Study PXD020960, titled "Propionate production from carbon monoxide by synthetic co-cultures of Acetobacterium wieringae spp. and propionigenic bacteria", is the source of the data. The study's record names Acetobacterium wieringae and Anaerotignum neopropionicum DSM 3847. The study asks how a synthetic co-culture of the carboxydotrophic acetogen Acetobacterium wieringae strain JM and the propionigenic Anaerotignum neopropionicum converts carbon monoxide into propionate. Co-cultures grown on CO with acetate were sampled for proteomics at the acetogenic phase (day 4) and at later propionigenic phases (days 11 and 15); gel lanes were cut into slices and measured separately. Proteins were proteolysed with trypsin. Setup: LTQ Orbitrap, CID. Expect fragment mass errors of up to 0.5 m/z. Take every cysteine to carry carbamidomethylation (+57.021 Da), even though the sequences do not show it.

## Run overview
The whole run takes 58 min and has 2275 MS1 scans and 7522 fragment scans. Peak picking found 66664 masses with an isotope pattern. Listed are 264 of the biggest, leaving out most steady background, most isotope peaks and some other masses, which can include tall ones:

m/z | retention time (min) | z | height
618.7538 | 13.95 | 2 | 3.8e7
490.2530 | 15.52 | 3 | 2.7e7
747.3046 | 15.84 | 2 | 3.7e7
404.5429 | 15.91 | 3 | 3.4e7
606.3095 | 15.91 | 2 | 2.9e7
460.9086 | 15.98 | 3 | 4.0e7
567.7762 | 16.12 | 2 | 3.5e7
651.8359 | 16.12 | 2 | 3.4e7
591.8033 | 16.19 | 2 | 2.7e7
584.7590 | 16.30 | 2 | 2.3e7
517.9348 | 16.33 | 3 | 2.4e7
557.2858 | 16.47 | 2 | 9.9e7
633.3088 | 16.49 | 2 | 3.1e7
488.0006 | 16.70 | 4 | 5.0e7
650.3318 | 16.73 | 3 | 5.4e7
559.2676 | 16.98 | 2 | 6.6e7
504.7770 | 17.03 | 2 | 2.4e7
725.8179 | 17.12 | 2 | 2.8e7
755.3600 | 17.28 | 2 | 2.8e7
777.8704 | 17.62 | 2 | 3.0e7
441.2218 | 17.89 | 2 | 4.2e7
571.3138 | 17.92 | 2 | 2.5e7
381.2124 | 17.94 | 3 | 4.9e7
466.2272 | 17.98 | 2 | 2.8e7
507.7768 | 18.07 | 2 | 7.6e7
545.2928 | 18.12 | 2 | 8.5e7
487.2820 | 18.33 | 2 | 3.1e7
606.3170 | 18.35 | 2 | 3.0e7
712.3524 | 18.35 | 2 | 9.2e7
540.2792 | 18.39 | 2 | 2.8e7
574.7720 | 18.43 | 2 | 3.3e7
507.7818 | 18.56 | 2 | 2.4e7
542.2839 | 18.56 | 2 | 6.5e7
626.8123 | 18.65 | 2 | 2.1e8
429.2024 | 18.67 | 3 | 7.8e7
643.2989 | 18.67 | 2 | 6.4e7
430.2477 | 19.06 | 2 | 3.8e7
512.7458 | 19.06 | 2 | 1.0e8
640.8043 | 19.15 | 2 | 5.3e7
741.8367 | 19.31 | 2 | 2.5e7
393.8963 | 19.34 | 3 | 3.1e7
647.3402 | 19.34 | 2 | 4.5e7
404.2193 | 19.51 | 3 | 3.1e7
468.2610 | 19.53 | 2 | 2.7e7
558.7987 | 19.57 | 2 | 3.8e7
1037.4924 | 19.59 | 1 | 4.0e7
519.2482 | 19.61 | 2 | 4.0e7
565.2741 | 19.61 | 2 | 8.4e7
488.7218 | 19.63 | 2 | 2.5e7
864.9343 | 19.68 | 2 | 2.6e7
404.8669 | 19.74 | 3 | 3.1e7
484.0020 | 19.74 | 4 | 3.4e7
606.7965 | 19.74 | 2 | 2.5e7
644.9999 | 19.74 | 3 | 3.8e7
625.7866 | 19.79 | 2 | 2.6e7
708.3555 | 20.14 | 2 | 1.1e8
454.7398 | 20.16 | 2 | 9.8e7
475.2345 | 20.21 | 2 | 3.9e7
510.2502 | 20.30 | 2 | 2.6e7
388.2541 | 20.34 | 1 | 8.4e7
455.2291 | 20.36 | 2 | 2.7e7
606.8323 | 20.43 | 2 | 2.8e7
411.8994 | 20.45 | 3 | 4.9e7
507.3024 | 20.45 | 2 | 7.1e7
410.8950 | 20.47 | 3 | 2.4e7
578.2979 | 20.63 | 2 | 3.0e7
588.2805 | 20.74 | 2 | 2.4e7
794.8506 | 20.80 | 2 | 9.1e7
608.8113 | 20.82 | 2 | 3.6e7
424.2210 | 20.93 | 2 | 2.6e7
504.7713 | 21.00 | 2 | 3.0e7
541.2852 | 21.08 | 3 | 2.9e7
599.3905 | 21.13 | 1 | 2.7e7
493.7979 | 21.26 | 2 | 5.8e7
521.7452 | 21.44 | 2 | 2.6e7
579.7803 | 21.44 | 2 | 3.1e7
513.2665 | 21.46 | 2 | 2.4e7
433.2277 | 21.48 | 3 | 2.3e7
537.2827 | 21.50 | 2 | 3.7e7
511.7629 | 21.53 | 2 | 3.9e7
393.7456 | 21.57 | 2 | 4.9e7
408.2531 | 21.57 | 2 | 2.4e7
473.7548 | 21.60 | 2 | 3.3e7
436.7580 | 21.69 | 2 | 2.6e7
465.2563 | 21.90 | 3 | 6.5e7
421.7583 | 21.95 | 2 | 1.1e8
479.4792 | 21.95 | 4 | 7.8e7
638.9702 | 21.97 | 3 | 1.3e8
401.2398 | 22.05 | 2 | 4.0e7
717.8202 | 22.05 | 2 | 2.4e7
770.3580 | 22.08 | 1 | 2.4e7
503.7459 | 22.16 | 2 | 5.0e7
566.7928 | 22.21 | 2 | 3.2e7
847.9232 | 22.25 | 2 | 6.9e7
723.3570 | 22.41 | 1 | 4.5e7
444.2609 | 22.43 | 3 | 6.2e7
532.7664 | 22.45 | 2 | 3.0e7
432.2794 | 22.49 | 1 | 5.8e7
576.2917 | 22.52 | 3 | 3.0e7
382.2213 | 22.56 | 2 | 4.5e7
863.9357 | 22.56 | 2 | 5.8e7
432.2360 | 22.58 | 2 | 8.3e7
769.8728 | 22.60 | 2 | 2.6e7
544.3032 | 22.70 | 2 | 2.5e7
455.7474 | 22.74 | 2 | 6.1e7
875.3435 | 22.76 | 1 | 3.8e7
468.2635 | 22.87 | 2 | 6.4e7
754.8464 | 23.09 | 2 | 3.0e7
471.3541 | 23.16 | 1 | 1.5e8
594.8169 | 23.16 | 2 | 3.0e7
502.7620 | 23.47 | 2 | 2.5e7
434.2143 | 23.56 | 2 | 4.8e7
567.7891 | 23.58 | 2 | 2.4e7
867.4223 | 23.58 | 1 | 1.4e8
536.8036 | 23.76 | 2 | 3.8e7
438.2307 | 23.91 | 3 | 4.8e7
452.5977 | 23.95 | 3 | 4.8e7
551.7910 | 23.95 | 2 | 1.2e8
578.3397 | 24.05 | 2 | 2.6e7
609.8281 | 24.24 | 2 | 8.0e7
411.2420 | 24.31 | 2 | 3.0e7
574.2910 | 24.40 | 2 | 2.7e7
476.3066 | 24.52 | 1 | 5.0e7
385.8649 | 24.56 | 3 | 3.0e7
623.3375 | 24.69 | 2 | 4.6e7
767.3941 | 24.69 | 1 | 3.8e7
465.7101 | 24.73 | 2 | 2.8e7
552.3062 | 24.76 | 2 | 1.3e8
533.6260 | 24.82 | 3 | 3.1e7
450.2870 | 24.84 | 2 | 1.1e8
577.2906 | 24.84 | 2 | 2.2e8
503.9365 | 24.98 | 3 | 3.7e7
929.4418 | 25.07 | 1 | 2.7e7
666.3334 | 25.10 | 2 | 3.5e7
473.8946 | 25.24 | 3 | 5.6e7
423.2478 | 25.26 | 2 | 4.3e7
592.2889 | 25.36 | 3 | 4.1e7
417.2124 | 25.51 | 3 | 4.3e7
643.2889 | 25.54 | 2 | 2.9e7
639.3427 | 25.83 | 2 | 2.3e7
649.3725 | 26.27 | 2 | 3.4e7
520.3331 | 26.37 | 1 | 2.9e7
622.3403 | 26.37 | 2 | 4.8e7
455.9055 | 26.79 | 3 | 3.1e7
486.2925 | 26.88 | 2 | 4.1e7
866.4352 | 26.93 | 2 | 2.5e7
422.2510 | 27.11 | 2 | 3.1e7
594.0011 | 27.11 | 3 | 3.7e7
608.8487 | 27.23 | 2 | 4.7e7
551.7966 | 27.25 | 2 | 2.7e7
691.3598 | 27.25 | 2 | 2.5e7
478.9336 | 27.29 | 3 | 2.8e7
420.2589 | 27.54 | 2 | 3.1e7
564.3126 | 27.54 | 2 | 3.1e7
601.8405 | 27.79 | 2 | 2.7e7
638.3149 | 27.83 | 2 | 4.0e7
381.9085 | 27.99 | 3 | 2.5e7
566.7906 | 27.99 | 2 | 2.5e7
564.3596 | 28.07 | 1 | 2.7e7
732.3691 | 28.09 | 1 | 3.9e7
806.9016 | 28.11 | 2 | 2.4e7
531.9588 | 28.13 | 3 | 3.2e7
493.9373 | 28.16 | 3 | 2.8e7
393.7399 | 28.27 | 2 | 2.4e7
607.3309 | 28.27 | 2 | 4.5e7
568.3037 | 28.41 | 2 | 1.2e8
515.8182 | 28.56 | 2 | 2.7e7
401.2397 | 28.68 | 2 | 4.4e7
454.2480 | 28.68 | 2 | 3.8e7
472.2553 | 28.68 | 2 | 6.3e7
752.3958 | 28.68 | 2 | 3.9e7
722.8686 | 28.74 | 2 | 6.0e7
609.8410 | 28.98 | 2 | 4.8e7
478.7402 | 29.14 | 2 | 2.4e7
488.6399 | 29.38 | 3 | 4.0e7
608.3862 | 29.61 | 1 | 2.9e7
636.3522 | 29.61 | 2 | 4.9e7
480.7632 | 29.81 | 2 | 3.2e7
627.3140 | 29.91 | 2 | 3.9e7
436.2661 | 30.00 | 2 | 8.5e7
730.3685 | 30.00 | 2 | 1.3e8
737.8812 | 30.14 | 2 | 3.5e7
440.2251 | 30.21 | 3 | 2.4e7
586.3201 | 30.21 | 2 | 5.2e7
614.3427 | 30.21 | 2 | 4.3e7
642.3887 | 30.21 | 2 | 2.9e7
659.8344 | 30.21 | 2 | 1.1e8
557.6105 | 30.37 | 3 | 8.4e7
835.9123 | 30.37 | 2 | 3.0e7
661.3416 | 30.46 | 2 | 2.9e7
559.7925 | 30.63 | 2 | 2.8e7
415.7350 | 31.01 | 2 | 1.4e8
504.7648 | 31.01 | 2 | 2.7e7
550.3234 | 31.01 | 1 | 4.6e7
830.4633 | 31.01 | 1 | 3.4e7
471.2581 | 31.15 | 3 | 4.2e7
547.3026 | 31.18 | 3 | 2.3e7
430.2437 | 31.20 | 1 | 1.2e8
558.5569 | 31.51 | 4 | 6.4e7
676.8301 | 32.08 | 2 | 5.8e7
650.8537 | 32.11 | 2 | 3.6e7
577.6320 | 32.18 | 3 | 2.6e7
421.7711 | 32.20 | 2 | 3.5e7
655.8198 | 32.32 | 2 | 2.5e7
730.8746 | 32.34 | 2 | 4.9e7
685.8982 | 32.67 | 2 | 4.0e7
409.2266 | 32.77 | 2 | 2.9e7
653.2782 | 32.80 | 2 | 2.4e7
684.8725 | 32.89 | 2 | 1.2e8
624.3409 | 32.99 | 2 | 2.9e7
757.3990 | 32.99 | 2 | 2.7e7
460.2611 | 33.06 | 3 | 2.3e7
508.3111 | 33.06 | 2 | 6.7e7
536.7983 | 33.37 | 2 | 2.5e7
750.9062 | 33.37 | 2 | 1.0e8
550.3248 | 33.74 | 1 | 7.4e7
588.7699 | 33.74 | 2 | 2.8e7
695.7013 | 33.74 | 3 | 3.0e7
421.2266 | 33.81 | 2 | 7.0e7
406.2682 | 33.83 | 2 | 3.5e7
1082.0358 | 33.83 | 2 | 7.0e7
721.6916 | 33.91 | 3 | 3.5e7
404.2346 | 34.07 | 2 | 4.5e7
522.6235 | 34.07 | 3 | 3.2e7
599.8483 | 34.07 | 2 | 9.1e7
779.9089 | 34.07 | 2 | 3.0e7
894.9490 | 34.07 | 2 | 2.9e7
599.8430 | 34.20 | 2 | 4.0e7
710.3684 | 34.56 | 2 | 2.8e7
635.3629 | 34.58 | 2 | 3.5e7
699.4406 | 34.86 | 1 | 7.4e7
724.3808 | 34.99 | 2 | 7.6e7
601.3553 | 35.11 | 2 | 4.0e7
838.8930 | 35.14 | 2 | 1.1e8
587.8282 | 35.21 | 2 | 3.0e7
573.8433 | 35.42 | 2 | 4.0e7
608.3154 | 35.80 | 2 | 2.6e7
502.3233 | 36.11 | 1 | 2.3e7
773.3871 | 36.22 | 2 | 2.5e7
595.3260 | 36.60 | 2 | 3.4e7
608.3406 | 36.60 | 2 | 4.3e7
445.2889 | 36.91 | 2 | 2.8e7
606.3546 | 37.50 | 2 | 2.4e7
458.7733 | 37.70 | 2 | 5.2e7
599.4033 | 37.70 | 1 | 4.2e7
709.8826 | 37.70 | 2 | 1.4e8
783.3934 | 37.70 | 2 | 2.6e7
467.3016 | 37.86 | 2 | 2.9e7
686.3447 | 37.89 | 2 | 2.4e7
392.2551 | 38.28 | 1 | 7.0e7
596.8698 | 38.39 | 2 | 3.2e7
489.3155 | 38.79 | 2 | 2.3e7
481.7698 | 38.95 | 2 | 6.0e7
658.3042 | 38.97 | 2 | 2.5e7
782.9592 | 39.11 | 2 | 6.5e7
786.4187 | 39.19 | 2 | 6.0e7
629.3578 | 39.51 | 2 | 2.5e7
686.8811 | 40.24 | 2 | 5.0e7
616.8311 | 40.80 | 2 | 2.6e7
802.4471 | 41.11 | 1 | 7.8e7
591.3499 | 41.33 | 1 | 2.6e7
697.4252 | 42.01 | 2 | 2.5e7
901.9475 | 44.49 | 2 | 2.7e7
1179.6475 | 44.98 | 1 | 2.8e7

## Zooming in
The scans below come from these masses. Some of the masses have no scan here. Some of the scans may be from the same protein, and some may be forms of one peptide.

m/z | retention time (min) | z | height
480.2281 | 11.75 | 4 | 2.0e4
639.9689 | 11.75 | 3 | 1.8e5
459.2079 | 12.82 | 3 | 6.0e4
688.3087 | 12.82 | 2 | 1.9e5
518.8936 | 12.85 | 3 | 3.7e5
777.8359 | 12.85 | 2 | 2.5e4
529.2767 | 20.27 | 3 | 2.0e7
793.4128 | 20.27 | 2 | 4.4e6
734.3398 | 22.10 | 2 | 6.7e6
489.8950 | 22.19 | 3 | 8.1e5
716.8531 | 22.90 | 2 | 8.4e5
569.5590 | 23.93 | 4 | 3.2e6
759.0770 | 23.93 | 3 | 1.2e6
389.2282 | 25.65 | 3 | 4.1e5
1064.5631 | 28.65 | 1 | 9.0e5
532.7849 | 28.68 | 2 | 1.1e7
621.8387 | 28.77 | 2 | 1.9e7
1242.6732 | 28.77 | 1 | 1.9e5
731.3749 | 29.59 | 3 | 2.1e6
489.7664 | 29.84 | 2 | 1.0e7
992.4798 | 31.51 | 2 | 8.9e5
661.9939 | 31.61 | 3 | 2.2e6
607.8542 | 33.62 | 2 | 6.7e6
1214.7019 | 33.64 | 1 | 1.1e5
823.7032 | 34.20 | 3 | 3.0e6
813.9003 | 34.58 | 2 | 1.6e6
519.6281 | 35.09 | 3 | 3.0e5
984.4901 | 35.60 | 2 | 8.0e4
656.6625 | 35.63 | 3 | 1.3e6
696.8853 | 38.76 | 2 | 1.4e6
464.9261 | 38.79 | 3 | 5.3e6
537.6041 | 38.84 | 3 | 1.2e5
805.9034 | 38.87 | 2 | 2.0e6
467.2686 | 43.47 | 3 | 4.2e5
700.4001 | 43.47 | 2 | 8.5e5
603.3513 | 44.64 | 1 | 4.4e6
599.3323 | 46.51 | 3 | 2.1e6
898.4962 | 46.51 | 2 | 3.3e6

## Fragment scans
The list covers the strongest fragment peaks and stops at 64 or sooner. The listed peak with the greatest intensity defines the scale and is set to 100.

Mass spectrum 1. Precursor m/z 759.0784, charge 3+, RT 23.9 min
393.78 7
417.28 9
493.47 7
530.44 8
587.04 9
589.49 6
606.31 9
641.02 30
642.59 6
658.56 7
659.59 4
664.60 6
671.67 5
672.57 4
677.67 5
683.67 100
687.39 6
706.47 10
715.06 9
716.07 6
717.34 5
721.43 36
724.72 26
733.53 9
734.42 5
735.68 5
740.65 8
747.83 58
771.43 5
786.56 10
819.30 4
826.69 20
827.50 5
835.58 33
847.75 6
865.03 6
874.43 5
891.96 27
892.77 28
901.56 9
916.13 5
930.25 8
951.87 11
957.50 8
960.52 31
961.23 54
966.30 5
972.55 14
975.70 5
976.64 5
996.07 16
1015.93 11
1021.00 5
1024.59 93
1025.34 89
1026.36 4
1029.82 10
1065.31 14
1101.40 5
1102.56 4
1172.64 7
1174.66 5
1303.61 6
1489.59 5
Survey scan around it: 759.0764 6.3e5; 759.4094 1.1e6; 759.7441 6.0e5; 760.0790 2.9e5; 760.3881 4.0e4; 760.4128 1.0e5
Peptide call: NIGAHLQIQQAEADKQIAQAK - 99%
From: Flotillin-like protein FloA (floA, A0A136WB71, Anaerotignum neopropionicum)
Assigned peaks: 393.78 = y7++, 417.28 = y4, 530.44 = y5, 587.04 = y11++, 606.31 = b6, 641.02 = y17+++, 664.60 = y18+++, 683.67 = y19+++, 715.06 = y13++, 717.34 = b7-NH3, 721.43 = y20+++, 771.43 = y14++, 786.56 = y7, 826.69 = y15-H2O++, 835.58 = y15++, 891.96 = y16++, 901.56 = y8, 930.25 = b17++, 951.87 = y17-H2O++ or y17-NH3++, 957.50 = b9-H2O, 960.52 = y17++, 972.55 = y9, 975.70 = b9, 996.07 = y18++, 1024.59 = y19++, 1029.82 = b19++, 1065.31 = b20++, 1172.64 = y11, 1174.66 = b11, 1303.61 = b12, 1489.59 = b14

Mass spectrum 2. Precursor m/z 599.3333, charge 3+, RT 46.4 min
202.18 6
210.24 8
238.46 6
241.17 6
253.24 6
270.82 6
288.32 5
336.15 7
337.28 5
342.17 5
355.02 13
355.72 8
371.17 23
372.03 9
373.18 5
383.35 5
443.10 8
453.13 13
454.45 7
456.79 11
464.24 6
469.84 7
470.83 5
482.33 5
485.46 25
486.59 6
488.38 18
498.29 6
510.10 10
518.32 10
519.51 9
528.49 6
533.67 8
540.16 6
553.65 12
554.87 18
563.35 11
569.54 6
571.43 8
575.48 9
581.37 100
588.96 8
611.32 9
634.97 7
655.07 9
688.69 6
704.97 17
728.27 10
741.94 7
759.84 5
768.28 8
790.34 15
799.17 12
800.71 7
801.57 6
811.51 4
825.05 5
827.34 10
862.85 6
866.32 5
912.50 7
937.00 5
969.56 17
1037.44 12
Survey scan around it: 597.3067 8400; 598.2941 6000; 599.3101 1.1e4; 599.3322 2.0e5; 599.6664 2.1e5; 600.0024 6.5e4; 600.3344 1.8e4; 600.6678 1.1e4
Peptide call: VVEAEAEVPLALSEALR - 99%
From: Flotillin-like protein FloA (floA, A0A136WB71, Anaerotignum neopropionicum)
Assigned peaks: 342.17 = y3-NH3, 485.46 = y9++, 488.38 = y4, 510.10 = b5-H2O or b10-H2O++, 554.87 = b11++, 575.48 = y5, 581.37 = b6-H2O, 611.32 = b12++, 634.97 = y12++, 655.07 = b13++, 728.27 = b7, 790.34 = y15-H2O++, 811.51 = b16++, 827.34 = b8, 969.56 = y9, 1037.44 = b10

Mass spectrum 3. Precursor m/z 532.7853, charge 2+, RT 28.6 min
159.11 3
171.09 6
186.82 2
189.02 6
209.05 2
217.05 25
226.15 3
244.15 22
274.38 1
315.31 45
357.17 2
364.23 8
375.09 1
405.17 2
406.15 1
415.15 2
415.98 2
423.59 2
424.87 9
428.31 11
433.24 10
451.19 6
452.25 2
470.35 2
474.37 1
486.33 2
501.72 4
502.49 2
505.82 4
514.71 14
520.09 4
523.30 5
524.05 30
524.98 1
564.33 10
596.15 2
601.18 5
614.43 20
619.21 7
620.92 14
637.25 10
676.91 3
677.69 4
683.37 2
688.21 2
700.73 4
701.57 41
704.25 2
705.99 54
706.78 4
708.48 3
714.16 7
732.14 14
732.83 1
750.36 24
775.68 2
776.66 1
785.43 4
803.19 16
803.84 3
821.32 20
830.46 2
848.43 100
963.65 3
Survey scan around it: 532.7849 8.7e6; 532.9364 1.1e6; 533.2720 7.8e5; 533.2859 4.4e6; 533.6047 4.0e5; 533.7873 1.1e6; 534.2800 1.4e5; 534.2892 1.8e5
Peptide call: TDFSSVIAPK - 99%
From: Flotillin-like protein FloA (floA, A0A136WB71, Anaerotignum neopropionicum)
Assigned peaks: 189.02 = a2, 217.05 = b2, 226.15 = y2-H2O, 244.15 = y2, 315.31 = y3, 364.23 = b3, 424.87 = y8++, 428.31 = y4, 433.24 = b4-H2O, 451.19 = b4, 452.25 = b4 isotope, 524.05 = p-H2O++, 614.43 = y6, 619.21 = b6-H2O, 637.25 = b6, 683.37 = y7-H2O, 701.57 = y7, 750.36 = b7, 821.32 = b8, 830.46 = y8-H2O, 848.43 = y8, 963.65 = y9

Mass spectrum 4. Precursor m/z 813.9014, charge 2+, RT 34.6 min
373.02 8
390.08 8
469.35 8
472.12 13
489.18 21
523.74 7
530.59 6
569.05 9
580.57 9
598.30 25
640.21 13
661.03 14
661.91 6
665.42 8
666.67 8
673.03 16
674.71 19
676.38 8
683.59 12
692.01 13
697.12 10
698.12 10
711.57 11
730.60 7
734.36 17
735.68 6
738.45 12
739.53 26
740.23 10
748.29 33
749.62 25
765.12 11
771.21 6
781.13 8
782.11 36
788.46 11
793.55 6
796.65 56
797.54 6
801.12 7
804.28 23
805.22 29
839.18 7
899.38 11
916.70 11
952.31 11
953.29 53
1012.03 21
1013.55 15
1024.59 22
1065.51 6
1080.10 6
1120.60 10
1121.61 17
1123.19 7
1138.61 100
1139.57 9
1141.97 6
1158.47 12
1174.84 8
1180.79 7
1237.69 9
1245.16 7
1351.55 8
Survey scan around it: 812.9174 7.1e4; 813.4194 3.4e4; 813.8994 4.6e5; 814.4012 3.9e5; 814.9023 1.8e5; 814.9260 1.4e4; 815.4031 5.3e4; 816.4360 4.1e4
Peptide call: AGM(ox)NVNANQLESHLL - 99%
From: Flotillin-like protein FloA (floA, A0A136WB71, Anaerotignum neopropionicum)
Assigned peaks: 373.02 = b4-NH3, 390.08 = b4, 469.35 = y4, 472.12 = b5-NH3, 489.18 = b5, 598.30 = y5, 676.38 = y12++, 692.01 = b13++, 748.29 = b14++, 771.21 = b8-NH3, 788.46 = b8, 899.38 = b9-NH3, 953.29 = y8, 1024.59 = y9, 1120.60 = y10-H2O, 1138.61 = y10, 1139.57 = y10 isotope, 1158.47 = b11, 1237.69 = y11, 1351.55 = y12

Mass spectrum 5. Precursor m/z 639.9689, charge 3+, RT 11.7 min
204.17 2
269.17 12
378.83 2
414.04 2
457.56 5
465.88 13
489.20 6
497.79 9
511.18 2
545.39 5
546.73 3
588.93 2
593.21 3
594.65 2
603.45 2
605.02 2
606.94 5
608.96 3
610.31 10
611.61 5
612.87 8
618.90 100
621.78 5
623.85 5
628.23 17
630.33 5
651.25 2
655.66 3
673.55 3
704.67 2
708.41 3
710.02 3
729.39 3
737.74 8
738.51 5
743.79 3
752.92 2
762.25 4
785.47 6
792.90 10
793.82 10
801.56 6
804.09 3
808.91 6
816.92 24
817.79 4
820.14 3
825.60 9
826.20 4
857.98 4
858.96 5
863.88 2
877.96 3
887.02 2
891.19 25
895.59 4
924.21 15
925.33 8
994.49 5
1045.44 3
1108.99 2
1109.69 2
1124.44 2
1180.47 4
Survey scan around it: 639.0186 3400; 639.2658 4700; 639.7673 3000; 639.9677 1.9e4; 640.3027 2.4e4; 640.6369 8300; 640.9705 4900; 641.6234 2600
Peptide call: HMQNVQADSSM(ox)KNNLGK - 99%
From: Flotillin-like protein FloA (floA, A0A136WB71, Anaerotignum neopropionicum)
Assigned peaks: 204.17 = y2, 269.17 = b2, 511.18 = b4, 545.39 = y5, 610.31 = b5, 673.55 = y6, 801.56 = b14++, 825.60 = y15++, 857.98 = b15++, 891.19 = y16++, 924.21 = b8, 925.33 = b8 isotope, 1109.69 = y10, 1180.47 = y11

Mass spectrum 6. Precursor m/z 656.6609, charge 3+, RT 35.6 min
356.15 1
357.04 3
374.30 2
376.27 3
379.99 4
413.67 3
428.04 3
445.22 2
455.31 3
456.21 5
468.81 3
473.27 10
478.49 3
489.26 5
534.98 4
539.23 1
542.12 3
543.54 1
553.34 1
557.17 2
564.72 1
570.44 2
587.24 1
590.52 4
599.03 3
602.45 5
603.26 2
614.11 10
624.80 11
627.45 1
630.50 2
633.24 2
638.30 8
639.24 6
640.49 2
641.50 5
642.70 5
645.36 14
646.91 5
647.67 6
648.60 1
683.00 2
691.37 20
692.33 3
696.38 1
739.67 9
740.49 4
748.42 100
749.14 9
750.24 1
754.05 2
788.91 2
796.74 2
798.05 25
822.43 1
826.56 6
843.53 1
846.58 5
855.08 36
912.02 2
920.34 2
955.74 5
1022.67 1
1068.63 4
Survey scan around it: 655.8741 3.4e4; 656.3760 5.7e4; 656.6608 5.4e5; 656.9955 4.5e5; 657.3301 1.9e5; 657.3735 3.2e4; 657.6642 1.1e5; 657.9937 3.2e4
Peptide call: AGMNVNANQLESHLLSGGR - 99%
From: Flotillin-like protein FloA (floA, A0A136WB71, Anaerotignum neopropionicum)
Assigned peaks: 376.27 = y4, 455.31 = b5-H2O, 473.27 = b5, 478.49 = y9++, 489.26 = y5, 534.98 = y10++, 599.03 = y11++, 602.45 = y6, 603.26 = y6 isotope, 614.11 = y17+++, 691.37 = y13++, 739.67 = y7 or y14-H2O++, 748.42 = y14++, 798.05 = y15++, 826.56 = y8, 855.08 = y16++, 955.74 = y9, 1068.63 = y10

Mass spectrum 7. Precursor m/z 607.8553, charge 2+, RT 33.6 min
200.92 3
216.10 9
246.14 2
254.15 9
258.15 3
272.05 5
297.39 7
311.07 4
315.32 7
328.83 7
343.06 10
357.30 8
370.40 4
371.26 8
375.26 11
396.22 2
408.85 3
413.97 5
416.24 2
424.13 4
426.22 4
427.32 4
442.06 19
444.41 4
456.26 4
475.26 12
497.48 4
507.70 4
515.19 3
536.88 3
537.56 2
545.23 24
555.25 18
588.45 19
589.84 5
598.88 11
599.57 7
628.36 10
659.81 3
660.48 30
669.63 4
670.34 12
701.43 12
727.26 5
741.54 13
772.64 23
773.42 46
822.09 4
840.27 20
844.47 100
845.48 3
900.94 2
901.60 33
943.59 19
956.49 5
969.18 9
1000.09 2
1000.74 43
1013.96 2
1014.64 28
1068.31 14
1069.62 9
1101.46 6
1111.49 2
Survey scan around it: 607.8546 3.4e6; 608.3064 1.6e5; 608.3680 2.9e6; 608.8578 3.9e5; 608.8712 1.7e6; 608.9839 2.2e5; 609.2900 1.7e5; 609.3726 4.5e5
Peptide call: ISAVAIDGIEVK - 99%
From: Flotillin-like protein FloA (floA, A0A136WB71, Anaerotignum neopropionicum)
Assigned peaks: 200.92 = b2, 246.14 = y2, 254.15 = b3-H2O, 272.05 = b3, 343.06 = a4, 357.30 = y3-H2O, 371.26 = b4, 375.26 = y3, 424.13 = b5-H2O, 442.06 = b5, 545.23 = y5, 555.25 = b6, 598.88 = p-H2O++, 660.48 = y6, 670.34 = b7, 727.26 = b8, 773.42 = y7, 840.27 = b9, 844.47 = y8, 845.48 = y8 isotope, 943.59 = y9, 1014.64 = y10, 1068.31 = b11, 1101.46 = y11

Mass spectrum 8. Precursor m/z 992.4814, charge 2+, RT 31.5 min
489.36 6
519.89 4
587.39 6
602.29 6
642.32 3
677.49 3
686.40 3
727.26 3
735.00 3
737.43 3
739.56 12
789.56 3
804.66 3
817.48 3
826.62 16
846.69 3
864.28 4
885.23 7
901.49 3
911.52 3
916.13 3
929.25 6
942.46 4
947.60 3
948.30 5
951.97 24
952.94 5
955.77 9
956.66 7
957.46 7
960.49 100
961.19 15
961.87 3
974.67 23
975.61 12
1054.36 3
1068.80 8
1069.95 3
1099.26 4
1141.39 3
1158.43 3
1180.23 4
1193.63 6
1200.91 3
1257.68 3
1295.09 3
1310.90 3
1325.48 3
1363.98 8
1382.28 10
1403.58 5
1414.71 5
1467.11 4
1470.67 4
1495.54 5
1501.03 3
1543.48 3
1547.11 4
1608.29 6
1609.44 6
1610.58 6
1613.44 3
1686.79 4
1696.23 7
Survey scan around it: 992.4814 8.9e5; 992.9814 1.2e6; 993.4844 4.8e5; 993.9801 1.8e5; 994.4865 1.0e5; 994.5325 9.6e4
Compared with scan 6, this peptide measures about 15.99 Da heavier. Recurring here: scan 6's y6, y8, y9 and y10.
Peptide call: AGM(ox)NVNANQLESHLLSGGR - 90%
From: Flotillin-like protein FloA (floA, A0A136WB71, Anaerotignum neopropionicum)
Assigned peaks: 602.29 = y6, 739.56 = y7, 826.62 = y8, 955.77 = y9, 1068.80 = y10, 1069.95 = y10 isotope, 1310.90 = y12, 1363.98 = y13-H2O

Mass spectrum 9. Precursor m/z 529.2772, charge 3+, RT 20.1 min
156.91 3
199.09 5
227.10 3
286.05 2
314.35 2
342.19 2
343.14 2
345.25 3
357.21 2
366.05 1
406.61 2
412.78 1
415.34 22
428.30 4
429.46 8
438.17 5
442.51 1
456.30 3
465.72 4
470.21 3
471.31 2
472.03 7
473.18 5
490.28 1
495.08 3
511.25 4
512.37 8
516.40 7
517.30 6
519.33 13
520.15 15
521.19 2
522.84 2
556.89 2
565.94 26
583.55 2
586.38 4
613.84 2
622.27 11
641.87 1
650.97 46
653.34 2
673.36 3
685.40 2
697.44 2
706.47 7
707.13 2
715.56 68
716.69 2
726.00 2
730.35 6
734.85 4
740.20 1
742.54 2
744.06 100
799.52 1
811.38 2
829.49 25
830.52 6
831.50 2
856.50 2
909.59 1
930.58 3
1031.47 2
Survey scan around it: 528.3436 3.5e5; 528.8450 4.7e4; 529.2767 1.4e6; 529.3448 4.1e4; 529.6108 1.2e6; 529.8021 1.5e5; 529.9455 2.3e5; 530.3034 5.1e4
Peptide call: VGEGIVTTVGSSQSHK - 99%
From: Flotillin-like protein FloA (floA, A0A136WB71, Anaerotignum neopropionicum)
Assigned peaks: 415.34 = y8++ or y12+++, 456.30 = b5, 465.72 = y9++, 516.40 = y10++, 565.94 = y11++, 586.38 = y5, 622.27 = y12++, 650.97 = y13++, 673.36 = y6, 715.56 = y14++, 730.35 = y7, 744.06 = y15++, 829.49 = y8, 830.52 = y8 isotope, 930.58 = y9

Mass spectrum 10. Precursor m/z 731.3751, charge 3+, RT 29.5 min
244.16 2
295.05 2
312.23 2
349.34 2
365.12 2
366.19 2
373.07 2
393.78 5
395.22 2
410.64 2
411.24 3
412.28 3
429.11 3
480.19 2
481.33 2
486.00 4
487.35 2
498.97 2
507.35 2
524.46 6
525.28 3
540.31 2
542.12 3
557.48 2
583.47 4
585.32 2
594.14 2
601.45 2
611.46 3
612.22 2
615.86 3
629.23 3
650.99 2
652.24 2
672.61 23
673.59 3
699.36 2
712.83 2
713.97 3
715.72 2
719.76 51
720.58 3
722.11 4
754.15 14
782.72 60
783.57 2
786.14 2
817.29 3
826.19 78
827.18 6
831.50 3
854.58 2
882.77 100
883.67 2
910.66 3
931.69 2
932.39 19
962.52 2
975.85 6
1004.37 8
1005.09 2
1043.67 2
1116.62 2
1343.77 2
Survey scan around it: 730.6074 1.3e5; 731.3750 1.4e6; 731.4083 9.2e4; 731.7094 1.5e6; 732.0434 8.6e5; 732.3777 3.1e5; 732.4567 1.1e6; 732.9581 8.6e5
Peptide call: ANGSVISGYPGGEFKPGNAITR - 90%
From: Cellulosome-anchoring protein (ancA_4, A0A136WF80, Anaerotignum neopropionicum)
Assigned peaks: 411.24 = b5-H2O, 429.11 = b5, 542.12 = b6, 629.23 = b7, 672.61 = y13++, 754.15 = y14++, 782.72 = y15++, 826.19 = y16++, 882.77 = y17++, 932.39 = y18++

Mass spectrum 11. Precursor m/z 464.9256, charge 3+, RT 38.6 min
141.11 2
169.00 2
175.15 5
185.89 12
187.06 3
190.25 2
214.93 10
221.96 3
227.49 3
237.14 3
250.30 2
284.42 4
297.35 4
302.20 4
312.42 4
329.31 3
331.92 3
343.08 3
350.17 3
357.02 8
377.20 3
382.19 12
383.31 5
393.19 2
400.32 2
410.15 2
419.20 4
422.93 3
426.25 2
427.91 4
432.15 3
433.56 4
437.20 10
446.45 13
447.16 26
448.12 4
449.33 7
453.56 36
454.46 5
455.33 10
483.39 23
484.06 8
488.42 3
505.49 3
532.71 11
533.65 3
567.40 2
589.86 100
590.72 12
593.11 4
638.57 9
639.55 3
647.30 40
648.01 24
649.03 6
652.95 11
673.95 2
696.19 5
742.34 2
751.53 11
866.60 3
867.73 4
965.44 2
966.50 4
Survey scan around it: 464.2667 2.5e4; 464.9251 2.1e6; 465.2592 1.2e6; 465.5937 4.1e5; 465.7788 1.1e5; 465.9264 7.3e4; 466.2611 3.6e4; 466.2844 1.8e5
Peptide call: VDNVVDALIAAHR - 99%
From: Flotillin-like protein FloA (floA, A0A136WB71, Anaerotignum neopropionicum)
Assigned peaks: 175.15 = y1, 329.31 = b3, 357.02 = b7++, 437.20 = y4-NH3, 483.39 = y9++, 532.71 = y10++ or b11-H2O++, 567.40 = y5, 589.86 = y11++, 638.57 = y12-H2O++, 647.30 = y12++, 751.53 = y7, 866.60 = y8

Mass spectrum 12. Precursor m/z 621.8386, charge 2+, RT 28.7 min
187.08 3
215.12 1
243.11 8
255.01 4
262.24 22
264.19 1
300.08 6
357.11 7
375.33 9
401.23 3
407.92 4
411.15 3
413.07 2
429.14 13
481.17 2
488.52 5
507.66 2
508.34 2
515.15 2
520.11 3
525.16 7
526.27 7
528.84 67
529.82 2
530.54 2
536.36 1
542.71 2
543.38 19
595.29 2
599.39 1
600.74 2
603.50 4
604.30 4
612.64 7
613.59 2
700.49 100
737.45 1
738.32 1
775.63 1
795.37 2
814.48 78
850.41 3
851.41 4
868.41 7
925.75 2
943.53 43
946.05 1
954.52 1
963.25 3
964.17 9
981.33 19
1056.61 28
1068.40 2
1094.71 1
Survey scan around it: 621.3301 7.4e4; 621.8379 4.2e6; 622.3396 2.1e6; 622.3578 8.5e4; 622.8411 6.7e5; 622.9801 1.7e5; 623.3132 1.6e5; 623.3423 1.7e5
Peptide call: SVLENPDLISR - 99%
From: Flotillin-like protein FloA (floA, A0A136WB71, Anaerotignum neopropionicum)
Assigned peaks: 187.08 = b2, 262.24 = y2, 300.08 = b3, 375.33 = y3, 401.23 = a4, 407.92 = y7++, 411.15 = b4-H2O, 429.14 = b4, 488.52 = y4, 525.16 = b5-H2O, 526.27 = b5-NH3, 528.84 = y9++, 543.38 = b5, 603.50 = y5, 700.49 = y6, 814.48 = y7, 850.41 = b8-H2O, 851.41 = b8-NH3, 868.41 = b8, 943.53 = y8, 981.33 = b9, 1056.61 = y9

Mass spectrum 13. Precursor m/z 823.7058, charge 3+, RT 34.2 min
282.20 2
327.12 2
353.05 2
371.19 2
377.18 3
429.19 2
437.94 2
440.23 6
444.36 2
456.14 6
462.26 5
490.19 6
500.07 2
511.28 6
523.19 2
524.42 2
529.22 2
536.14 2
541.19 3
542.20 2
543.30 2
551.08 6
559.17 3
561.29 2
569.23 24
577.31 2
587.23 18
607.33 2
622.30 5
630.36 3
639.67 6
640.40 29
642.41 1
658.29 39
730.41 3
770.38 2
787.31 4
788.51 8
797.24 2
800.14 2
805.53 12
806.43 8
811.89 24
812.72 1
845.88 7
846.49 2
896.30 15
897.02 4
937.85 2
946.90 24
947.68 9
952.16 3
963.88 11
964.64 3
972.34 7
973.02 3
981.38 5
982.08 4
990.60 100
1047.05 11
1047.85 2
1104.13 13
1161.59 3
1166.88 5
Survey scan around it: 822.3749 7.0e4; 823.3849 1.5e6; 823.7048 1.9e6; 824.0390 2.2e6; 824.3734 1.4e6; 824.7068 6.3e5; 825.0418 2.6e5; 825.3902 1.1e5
Peptide call: FDNLSTTDTNQFSDIDNHWAK - 99%
From: Cellulosome-anchoring protein (ancA_4, A0A136WF80, Anaerotignum neopropionicum)
Assigned peaks: 377.18 = b3, 462.26 = a4, 490.19 = b4, 541.19 = y4, 559.17 = b5-H2O, 788.51 = y13++, 845.88 = y14++, 896.30 = y15++, 946.90 = y16++, 990.60 = y17++, 1047.05 = y18++, 1104.13 = y19++, 1161.59 = y20++

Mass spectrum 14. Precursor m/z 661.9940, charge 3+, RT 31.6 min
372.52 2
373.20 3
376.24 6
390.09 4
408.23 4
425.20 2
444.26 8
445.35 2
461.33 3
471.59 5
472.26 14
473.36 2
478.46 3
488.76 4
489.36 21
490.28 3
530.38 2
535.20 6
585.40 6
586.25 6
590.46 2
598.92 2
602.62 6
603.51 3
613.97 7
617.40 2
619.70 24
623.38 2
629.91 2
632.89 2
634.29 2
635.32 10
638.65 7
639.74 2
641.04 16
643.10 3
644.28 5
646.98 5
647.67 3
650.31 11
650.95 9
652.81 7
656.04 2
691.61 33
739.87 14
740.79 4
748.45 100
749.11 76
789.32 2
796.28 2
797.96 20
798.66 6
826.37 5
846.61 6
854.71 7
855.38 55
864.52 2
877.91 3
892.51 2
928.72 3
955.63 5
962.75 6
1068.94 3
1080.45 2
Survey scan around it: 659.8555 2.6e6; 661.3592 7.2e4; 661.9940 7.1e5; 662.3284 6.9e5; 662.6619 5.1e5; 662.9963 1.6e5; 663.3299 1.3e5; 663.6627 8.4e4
Compared with scan 6, this peptide measures about 16.00 Da heavier. The peaks in common include scan 6's y4, y6, y9, y9++, y13++, y15++ and y16++. Shifted by that mass, divided by the ion's charge: that scan's y17+++ to 619.70.
Peptide call: AGM(ox)NVNANQLESHLLSGGR - 99%
From: Flotillin-like protein FloA (floA, A0A136WB71, Anaerotignum neopropionicum)
Assigned peaks: 376.24 = y4, 472.26 = b5-NH3 or y5-NH3, 478.46 = y9++, 489.36 = y5 or b5, 602.62 = y6, 619.70 = y17+++, 691.61 = y13++, 748.45 = b14++ or y14++, 797.96 = y15++, 855.38 = y16++, 928.72 = y17++, 955.63 = y9

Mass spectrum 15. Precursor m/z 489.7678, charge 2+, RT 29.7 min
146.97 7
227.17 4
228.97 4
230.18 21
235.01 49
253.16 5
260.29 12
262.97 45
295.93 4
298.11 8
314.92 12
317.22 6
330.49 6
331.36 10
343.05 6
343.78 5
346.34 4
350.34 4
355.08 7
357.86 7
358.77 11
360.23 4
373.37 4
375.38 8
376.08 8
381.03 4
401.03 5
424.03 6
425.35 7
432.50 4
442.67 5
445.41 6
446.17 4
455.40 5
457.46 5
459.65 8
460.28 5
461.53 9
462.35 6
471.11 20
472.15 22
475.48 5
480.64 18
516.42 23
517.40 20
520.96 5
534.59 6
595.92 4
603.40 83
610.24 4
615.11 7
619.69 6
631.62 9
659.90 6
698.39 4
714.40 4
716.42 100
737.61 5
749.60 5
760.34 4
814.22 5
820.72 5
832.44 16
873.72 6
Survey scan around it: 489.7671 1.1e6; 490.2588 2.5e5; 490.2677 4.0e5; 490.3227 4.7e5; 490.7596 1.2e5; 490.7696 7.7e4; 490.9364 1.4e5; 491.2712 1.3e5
Peptide call: DFINSAALK - 75%
From: Cellulosome-anchoring protein (ancA_4, A0A136WF80, Anaerotignum neopropionicum), if the peptide is right
Assigned peaks: 146.97 = y1, 235.01 = a2, 260.29 = y2, 262.97 = b2, 331.36 = y3, 358.77 = y7++, 376.08 = b3, 472.15 = b4-H2O or y5-NH3, 480.64 = p-H2O++, 603.40 = y6, 698.39 = y7-H2O, 716.42 = y7, 832.44 = b8

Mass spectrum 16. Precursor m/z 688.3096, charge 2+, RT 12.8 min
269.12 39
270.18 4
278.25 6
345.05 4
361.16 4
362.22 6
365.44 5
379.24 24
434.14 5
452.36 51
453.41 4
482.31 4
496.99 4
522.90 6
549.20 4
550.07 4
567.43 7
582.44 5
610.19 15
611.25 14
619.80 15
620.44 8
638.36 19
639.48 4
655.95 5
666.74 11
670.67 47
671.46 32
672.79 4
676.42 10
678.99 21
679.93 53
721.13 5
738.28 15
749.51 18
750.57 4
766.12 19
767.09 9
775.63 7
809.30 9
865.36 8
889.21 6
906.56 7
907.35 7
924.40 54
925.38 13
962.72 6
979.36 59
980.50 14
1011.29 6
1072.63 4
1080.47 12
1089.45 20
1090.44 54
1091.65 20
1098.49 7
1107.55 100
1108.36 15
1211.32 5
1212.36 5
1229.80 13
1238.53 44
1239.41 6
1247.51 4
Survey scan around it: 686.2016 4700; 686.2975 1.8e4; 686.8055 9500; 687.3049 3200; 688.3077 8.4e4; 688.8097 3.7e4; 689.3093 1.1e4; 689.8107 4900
Relative to scan 5, this peptide measures about 542.28 Da lighter. The peaks in common include that scan's b2, b5 and b8. Shifted by that mass, divided by the ion's charge: that scan's y10 to 567.43 (y5 here), y11 to 638.36 (y6 here), y16++ to 619.80 (y11++ here).
Peptide call: HMQNVQADSSMK - 99%
From: Flotillin-like protein FloA (floA, A0A136WB71, Anaerotignum neopropionicum)
Assigned peaks: 269.12 = b2, 278.25 = y2, 379.24 = b3-H2O, 434.14 = y4-H2O, 452.36 = y4, 453.41 = y4 isotope, 549.20 = y5-H2O, 567.43 = y5, 610.19 = b5, 619.80 = y11++, 638.36 = y6, 639.48 = y6 isotope, 738.28 = b6, 766.12 = y7, 767.09 = y7 isotope, 809.30 = b7, 865.36 = y8, 906.56 = b8-H2O, 924.40 = b8, 925.38 = b8 isotope, 979.36 = y9, 980.50 = y9 isotope, 1011.29 = b9, 1080.47 = b10-H2O, 1089.45 = y10-H2O, 1098.49 = b10, 1107.55 = y10, 1108.36 = y10 isotope, 1238.53 = y11, 1239.41 = y11 isotope

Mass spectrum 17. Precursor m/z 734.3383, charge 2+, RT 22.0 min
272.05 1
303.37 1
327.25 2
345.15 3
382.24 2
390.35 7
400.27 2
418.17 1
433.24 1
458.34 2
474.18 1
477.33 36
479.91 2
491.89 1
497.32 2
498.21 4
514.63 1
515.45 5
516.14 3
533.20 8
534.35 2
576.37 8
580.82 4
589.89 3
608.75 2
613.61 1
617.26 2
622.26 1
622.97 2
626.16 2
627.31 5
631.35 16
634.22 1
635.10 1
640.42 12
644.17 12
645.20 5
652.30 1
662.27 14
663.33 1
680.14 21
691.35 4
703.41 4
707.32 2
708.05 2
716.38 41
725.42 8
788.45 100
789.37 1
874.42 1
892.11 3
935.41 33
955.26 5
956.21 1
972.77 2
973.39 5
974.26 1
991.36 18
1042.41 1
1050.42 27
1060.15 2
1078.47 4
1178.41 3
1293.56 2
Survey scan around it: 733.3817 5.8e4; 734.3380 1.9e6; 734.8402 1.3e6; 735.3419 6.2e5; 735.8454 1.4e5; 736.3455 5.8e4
Peptide call: STTQDFPDVSSQR - 99%
From: Cellulosome-anchoring protein (ancA_4, A0A136WF80, Anaerotignum neopropionicum)
Assigned peaks: 400.27 = b4-H2O, 477.33 = y4, 516.14 = b5-NH3, 533.20 = b5, 534.35 = b5 isotope, 576.37 = y5, 580.82 = y10-H2O++, 589.89 = y10++, 631.35 = y11-H2O++, 640.42 = y11++, 662.27 = b6-H2O, 680.14 = b6, 691.35 = y6, 725.42 = p-H2O++, 788.45 = y7, 789.37 = y7 isotope, 935.41 = y8, 973.39 = b9-H2O, 974.26 = b9-H2O isotope, 991.36 = b9, 1050.42 = y9, 1078.47 = b10, 1178.41 = y10, 1293.56 = b12

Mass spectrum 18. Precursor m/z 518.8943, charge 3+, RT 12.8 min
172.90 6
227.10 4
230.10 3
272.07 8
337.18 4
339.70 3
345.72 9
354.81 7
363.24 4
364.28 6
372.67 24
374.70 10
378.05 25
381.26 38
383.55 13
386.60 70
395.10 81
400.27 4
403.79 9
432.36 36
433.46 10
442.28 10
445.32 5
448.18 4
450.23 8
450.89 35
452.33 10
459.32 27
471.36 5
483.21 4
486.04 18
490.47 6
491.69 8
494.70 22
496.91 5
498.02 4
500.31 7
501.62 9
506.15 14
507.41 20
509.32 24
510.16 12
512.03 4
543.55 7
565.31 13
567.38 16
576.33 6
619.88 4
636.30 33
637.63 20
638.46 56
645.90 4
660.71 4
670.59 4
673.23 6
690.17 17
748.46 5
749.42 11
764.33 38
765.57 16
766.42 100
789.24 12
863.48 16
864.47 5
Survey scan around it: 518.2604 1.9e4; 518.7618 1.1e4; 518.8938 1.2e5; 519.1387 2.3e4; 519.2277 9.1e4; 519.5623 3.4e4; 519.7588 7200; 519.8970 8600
Against scan 16, the neutral mass is about 179.06 Da heavier. The two peak together, so the shorter may have broken off the longer in the ion source. The peaks in common include that scan's y4, y5, y6 and y7. Moved by the same mass: scan 16's b2 to 448.18 (b3 here), b5 to 789.24 (b6 here).
Peptide call: YHM(ox)QNVQADSSMK - 99%
From: Flotillin-like protein FloA (floA, A0A136WB71, Anaerotignum neopropionicum)
Assigned peaks: 345.72 = b5++, 383.55 = y7++, 395.10 = b6++, 448.18 = b3, 452.33 = y4, 459.32 = b7++, 490.47 = y9++, 494.70 = b8++, 567.38 = y5, 576.33 = b4, 638.46 = y6, 673.23 = b5-NH3, 690.17 = b5, 749.42 = y7-NH3, 766.42 = y7, 789.24 = b6

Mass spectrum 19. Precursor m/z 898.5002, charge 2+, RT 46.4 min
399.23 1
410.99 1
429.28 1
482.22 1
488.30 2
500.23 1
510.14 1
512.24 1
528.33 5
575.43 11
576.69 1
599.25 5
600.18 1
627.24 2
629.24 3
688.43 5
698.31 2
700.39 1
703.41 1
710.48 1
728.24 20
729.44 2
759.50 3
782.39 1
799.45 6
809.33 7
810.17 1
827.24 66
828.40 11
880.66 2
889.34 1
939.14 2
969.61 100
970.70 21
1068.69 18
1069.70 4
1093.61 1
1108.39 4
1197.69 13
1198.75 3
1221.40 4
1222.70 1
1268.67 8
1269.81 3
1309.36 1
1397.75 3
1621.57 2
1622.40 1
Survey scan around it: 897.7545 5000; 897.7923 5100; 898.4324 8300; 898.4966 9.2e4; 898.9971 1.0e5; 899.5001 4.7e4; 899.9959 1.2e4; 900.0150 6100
The same neutral mass as scan 2, at another charge and at about the same time. The peaks in common include that scan's b7, b8, y4, y5 and y9.
Peptide call: VVEAEAEVPLALSEALR - 99%
From: Flotillin-like protein FloA (floA, A0A136WB71, Anaerotignum neopropionicum)
Assigned peaks: 488.30 = y4, 528.33 = b5, 575.43 = y5, 599.25 = b6, 600.18 = b6 isotope, 688.43 = y6, 728.24 = b7, 759.50 = y7, 809.33 = b8-H2O, 810.17 = b8-H2O isotope, 827.24 = b8, 828.40 = b8 isotope, 969.61 = y9, 970.70 = y9 isotope, 1068.69 = y10, 1069.70 = y10 isotope, 1108.39 = b11, 1197.69 = y11, 1198.75 = y11 isotope, 1268.67 = y12, 1269.81 = y12 isotope, 1397.75 = y13

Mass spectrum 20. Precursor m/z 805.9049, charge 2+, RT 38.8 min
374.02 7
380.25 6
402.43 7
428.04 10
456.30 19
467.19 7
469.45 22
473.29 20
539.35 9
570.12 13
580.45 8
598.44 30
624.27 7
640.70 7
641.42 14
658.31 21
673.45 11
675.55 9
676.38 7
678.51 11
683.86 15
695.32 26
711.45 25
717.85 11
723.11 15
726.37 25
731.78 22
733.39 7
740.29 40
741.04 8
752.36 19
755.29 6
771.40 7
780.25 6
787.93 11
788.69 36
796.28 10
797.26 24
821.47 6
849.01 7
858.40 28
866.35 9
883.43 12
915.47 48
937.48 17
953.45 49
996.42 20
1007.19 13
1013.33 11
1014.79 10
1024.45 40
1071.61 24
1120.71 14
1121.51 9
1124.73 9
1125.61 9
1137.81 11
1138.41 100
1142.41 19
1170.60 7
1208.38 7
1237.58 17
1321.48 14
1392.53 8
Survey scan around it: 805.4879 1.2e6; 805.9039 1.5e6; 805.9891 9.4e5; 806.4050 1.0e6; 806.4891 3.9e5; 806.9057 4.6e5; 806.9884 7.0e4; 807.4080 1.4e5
Against scan 4, the neutral mass is about 15.99 Da lighter. Recurring here: that scan's y4, y5, y8, y9, y10 and y11. Moved by the same mass, divided by the ion's charge: scan 4's b4 to 374.02, b5 to 473.29, b11 to 1142.41, b13++ to 683.86, b14++ to 740.29.
Peptide call: AGMNVNANQLESHLL - 99%
From: Flotillin-like protein FloA (floA, A0A136WB71, Anaerotignum neopropionicum)
Assigned peaks: 374.02 = b4, 456.30 = b5-NH3, 469.45 = y4, 473.29 = b5, 570.12 = b6-NH3 or y10++, 580.45 = y5-H2O, 598.44 = y5, 658.31 = b7, 683.86 = b13++, 711.45 = y6, 740.29 = b14++, 755.29 = b8-NH3, 821.47 = y7-H2O, 883.43 = b9-NH3, 953.45 = y8, 996.42 = b10-NH3, 1013.33 = b10, 1024.45 = y9, 1138.41 = y10, 1142.41 = b11, 1237.58 = y11

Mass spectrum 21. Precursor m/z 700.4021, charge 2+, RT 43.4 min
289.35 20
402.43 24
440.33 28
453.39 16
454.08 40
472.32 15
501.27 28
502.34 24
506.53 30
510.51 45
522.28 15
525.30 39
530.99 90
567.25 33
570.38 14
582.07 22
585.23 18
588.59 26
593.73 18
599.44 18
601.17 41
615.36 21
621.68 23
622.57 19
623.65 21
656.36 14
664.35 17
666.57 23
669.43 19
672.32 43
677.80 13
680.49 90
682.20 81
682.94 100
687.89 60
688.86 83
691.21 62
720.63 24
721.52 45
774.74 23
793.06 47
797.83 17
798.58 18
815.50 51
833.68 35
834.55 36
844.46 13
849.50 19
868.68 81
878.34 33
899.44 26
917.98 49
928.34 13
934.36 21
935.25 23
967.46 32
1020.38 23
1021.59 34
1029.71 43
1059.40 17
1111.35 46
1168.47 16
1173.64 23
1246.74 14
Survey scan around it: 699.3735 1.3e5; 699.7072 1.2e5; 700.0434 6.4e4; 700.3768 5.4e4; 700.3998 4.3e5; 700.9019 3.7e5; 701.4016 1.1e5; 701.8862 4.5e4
Peptide call: AEAVTLINSVLNR - 99%
From: Cellulosome-anchoring protein (ancA_4, A0A136WF80, Anaerotignum neopropionicum)
Assigned peaks: 289.35 = y2, 402.43 = y3, 472.32 = b5, 501.27 = y4, 570.38 = y5-H2O, 585.23 = b6, 588.59 = y5, 691.21 = p-H2O++, 815.50 = y7, 899.44 = b9, 928.34 = y8, 1029.71 = y9

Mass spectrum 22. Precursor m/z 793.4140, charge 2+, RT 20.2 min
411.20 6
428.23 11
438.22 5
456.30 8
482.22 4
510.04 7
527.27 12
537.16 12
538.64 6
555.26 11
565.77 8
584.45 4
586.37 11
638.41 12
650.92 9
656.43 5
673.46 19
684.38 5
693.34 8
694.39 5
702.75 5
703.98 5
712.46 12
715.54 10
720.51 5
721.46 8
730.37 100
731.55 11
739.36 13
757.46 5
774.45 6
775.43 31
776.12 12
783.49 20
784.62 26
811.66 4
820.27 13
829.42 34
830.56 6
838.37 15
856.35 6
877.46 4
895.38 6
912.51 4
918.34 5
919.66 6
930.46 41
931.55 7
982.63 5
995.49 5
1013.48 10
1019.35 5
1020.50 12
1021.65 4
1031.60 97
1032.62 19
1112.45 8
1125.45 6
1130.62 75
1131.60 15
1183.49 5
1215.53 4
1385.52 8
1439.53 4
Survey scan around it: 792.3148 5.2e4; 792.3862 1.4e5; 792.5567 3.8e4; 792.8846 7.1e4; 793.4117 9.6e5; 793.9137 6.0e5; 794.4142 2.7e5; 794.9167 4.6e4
The same neutral mass as scan 9, in a different charge state and at about the same time. Shared peaks include scan 9's y5, y6, y7, y8, y9, y11++, y13++ and y14++.
Peptide call: VGEGIVTTVGSSQSHK - 99%
From: Flotillin-like protein FloA (floA, A0A136WB71, Anaerotignum neopropionicum)
Assigned peaks: 428.23 = a5, 438.22 = b5-H2O, 456.30 = b5, 482.22 = y4-NH3, 527.27 = a6, 555.26 = b6, 565.77 = y11++, 586.37 = y5, 638.41 = b7-H2O, 650.92 = y13++, 656.43 = b7, 673.46 = y6, 712.46 = y7-H2O, 715.54 = y14++, 730.37 = y7, 731.55 = y7 isotope, 739.36 = b8-H2O, 757.46 = b8, 784.62 = p-H2O++, 829.42 = y8, 830.56 = y8 isotope, 912.51 = y9-H2O, 930.46 = y9, 931.55 = y9 isotope, 982.63 = b11-H2O, 1013.48 = y10-H2O, 1031.60 = y10, 1032.62 = y10 isotope, 1130.62 = y11, 1131.60 = y11 isotope, 1215.53 = b13

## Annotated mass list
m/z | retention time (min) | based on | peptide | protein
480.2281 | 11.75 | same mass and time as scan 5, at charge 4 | HMQNVQADSSM(ox)KNNLGK | floA
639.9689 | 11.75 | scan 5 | HMQNVQADSSM(ox)KNNLGK | floA
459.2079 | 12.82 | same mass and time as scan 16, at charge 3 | HMQNVQADSSMK | floA
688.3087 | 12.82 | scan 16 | HMQNVQADSSMK | floA
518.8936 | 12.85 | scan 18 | YHM(ox)QNVQADSSMK | floA
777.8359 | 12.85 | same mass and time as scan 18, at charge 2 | YHM(ox)QNVQADSSMK | floA
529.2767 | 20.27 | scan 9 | VGEGIVTTVGSSQSHK | floA
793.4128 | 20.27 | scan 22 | VGEGIVTTVGSSQSHK | floA
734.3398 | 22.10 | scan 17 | STTQDFPDVSSQR | Cellulosome-anchoring protein (A0A136WF80)
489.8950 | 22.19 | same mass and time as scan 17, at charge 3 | STTQDFPDVSSQR | Cellulosome-anchoring protein (A0A136WF80)
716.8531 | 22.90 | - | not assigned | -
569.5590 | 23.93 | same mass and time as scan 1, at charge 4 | NIGAHLQIQQAEADKQIAQAK | floA
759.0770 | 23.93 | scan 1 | NIGAHLQIQQAEADKQIAQAK | floA
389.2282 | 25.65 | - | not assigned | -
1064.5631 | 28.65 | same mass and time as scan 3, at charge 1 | TDFSSVIAPK | floA
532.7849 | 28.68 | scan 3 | TDFSSVIAPK | floA
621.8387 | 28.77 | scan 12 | SVLENPDLISR | floA
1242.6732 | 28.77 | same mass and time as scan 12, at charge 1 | SVLENPDLISR | floA
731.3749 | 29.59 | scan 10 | ANGSVISGYPGGEFKPGNAITR | Cellulosome-anchoring protein (A0A136WF80)
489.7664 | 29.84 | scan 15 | DFINSAALK (uncertain) | Cellulosome-anchoring protein (A0A136WF80), if the peptide is right
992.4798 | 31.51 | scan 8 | AGM(ox)NVNANQLESHLLSGGR | floA
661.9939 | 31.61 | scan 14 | AGM(ox)NVNANQLESHLLSGGR | floA
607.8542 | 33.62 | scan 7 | ISAVAIDGIEVK | floA
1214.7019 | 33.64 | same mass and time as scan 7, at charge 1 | ISAVAIDGIEVK | floA
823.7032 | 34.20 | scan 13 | FDNLSTTDTNQFSDIDNHWAK | Cellulosome-anchoring protein (A0A136WF80)
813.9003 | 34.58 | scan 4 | AGM(ox)NVNANQLESHLL | floA
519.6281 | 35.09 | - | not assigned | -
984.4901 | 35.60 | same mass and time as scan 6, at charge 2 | AGMNVNANQLESHLLSGGR | floA
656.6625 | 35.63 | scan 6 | AGMNVNANQLESHLLSGGR | floA
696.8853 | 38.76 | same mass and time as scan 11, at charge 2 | VDNVVDALIAAHR | floA
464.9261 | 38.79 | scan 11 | VDNVVDALIAAHR | floA
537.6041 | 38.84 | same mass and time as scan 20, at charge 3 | AGMNVNANQLESHLL | floA
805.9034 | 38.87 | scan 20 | AGMNVNANQLESHLL | floA
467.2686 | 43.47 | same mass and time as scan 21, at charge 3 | AEAVTLINSVLNR | Cellulosome-anchoring protein (A0A136WF80)
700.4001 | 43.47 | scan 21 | AEAVTLINSVLNR | Cellulosome-anchoring protein (A0A136WF80)
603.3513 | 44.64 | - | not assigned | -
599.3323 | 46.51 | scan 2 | VVEAEAEVPLALSEALR | floA
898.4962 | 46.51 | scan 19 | VVEAEAEVPLALSEALR | floA

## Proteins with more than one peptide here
- Scans 1, 2, 3, 4, 5, 6, 7, 8, 9, 11, 12, 14, 16, 18, 19, 20 and 22: 12 peptides of Flotillin-like protein FloA (floA, A0A136WB71, Anaerotignum neopropionicum). These scans cover residues 68-99, 137-148, 175-201, 229-249, 275-291 and 301-328 of its 335 residues.
- Scans 10, 13, 17 and 21: 4 peptides of Cellulosome-anchoring protein (ancA_4, A0A136WF80, Anaerotignum neopropionicum). These scans cover residues 1646-1658, 1668-1689, 1699-1719 and 1748-1760 of its 1817 residues. Scan 15 may belong here too.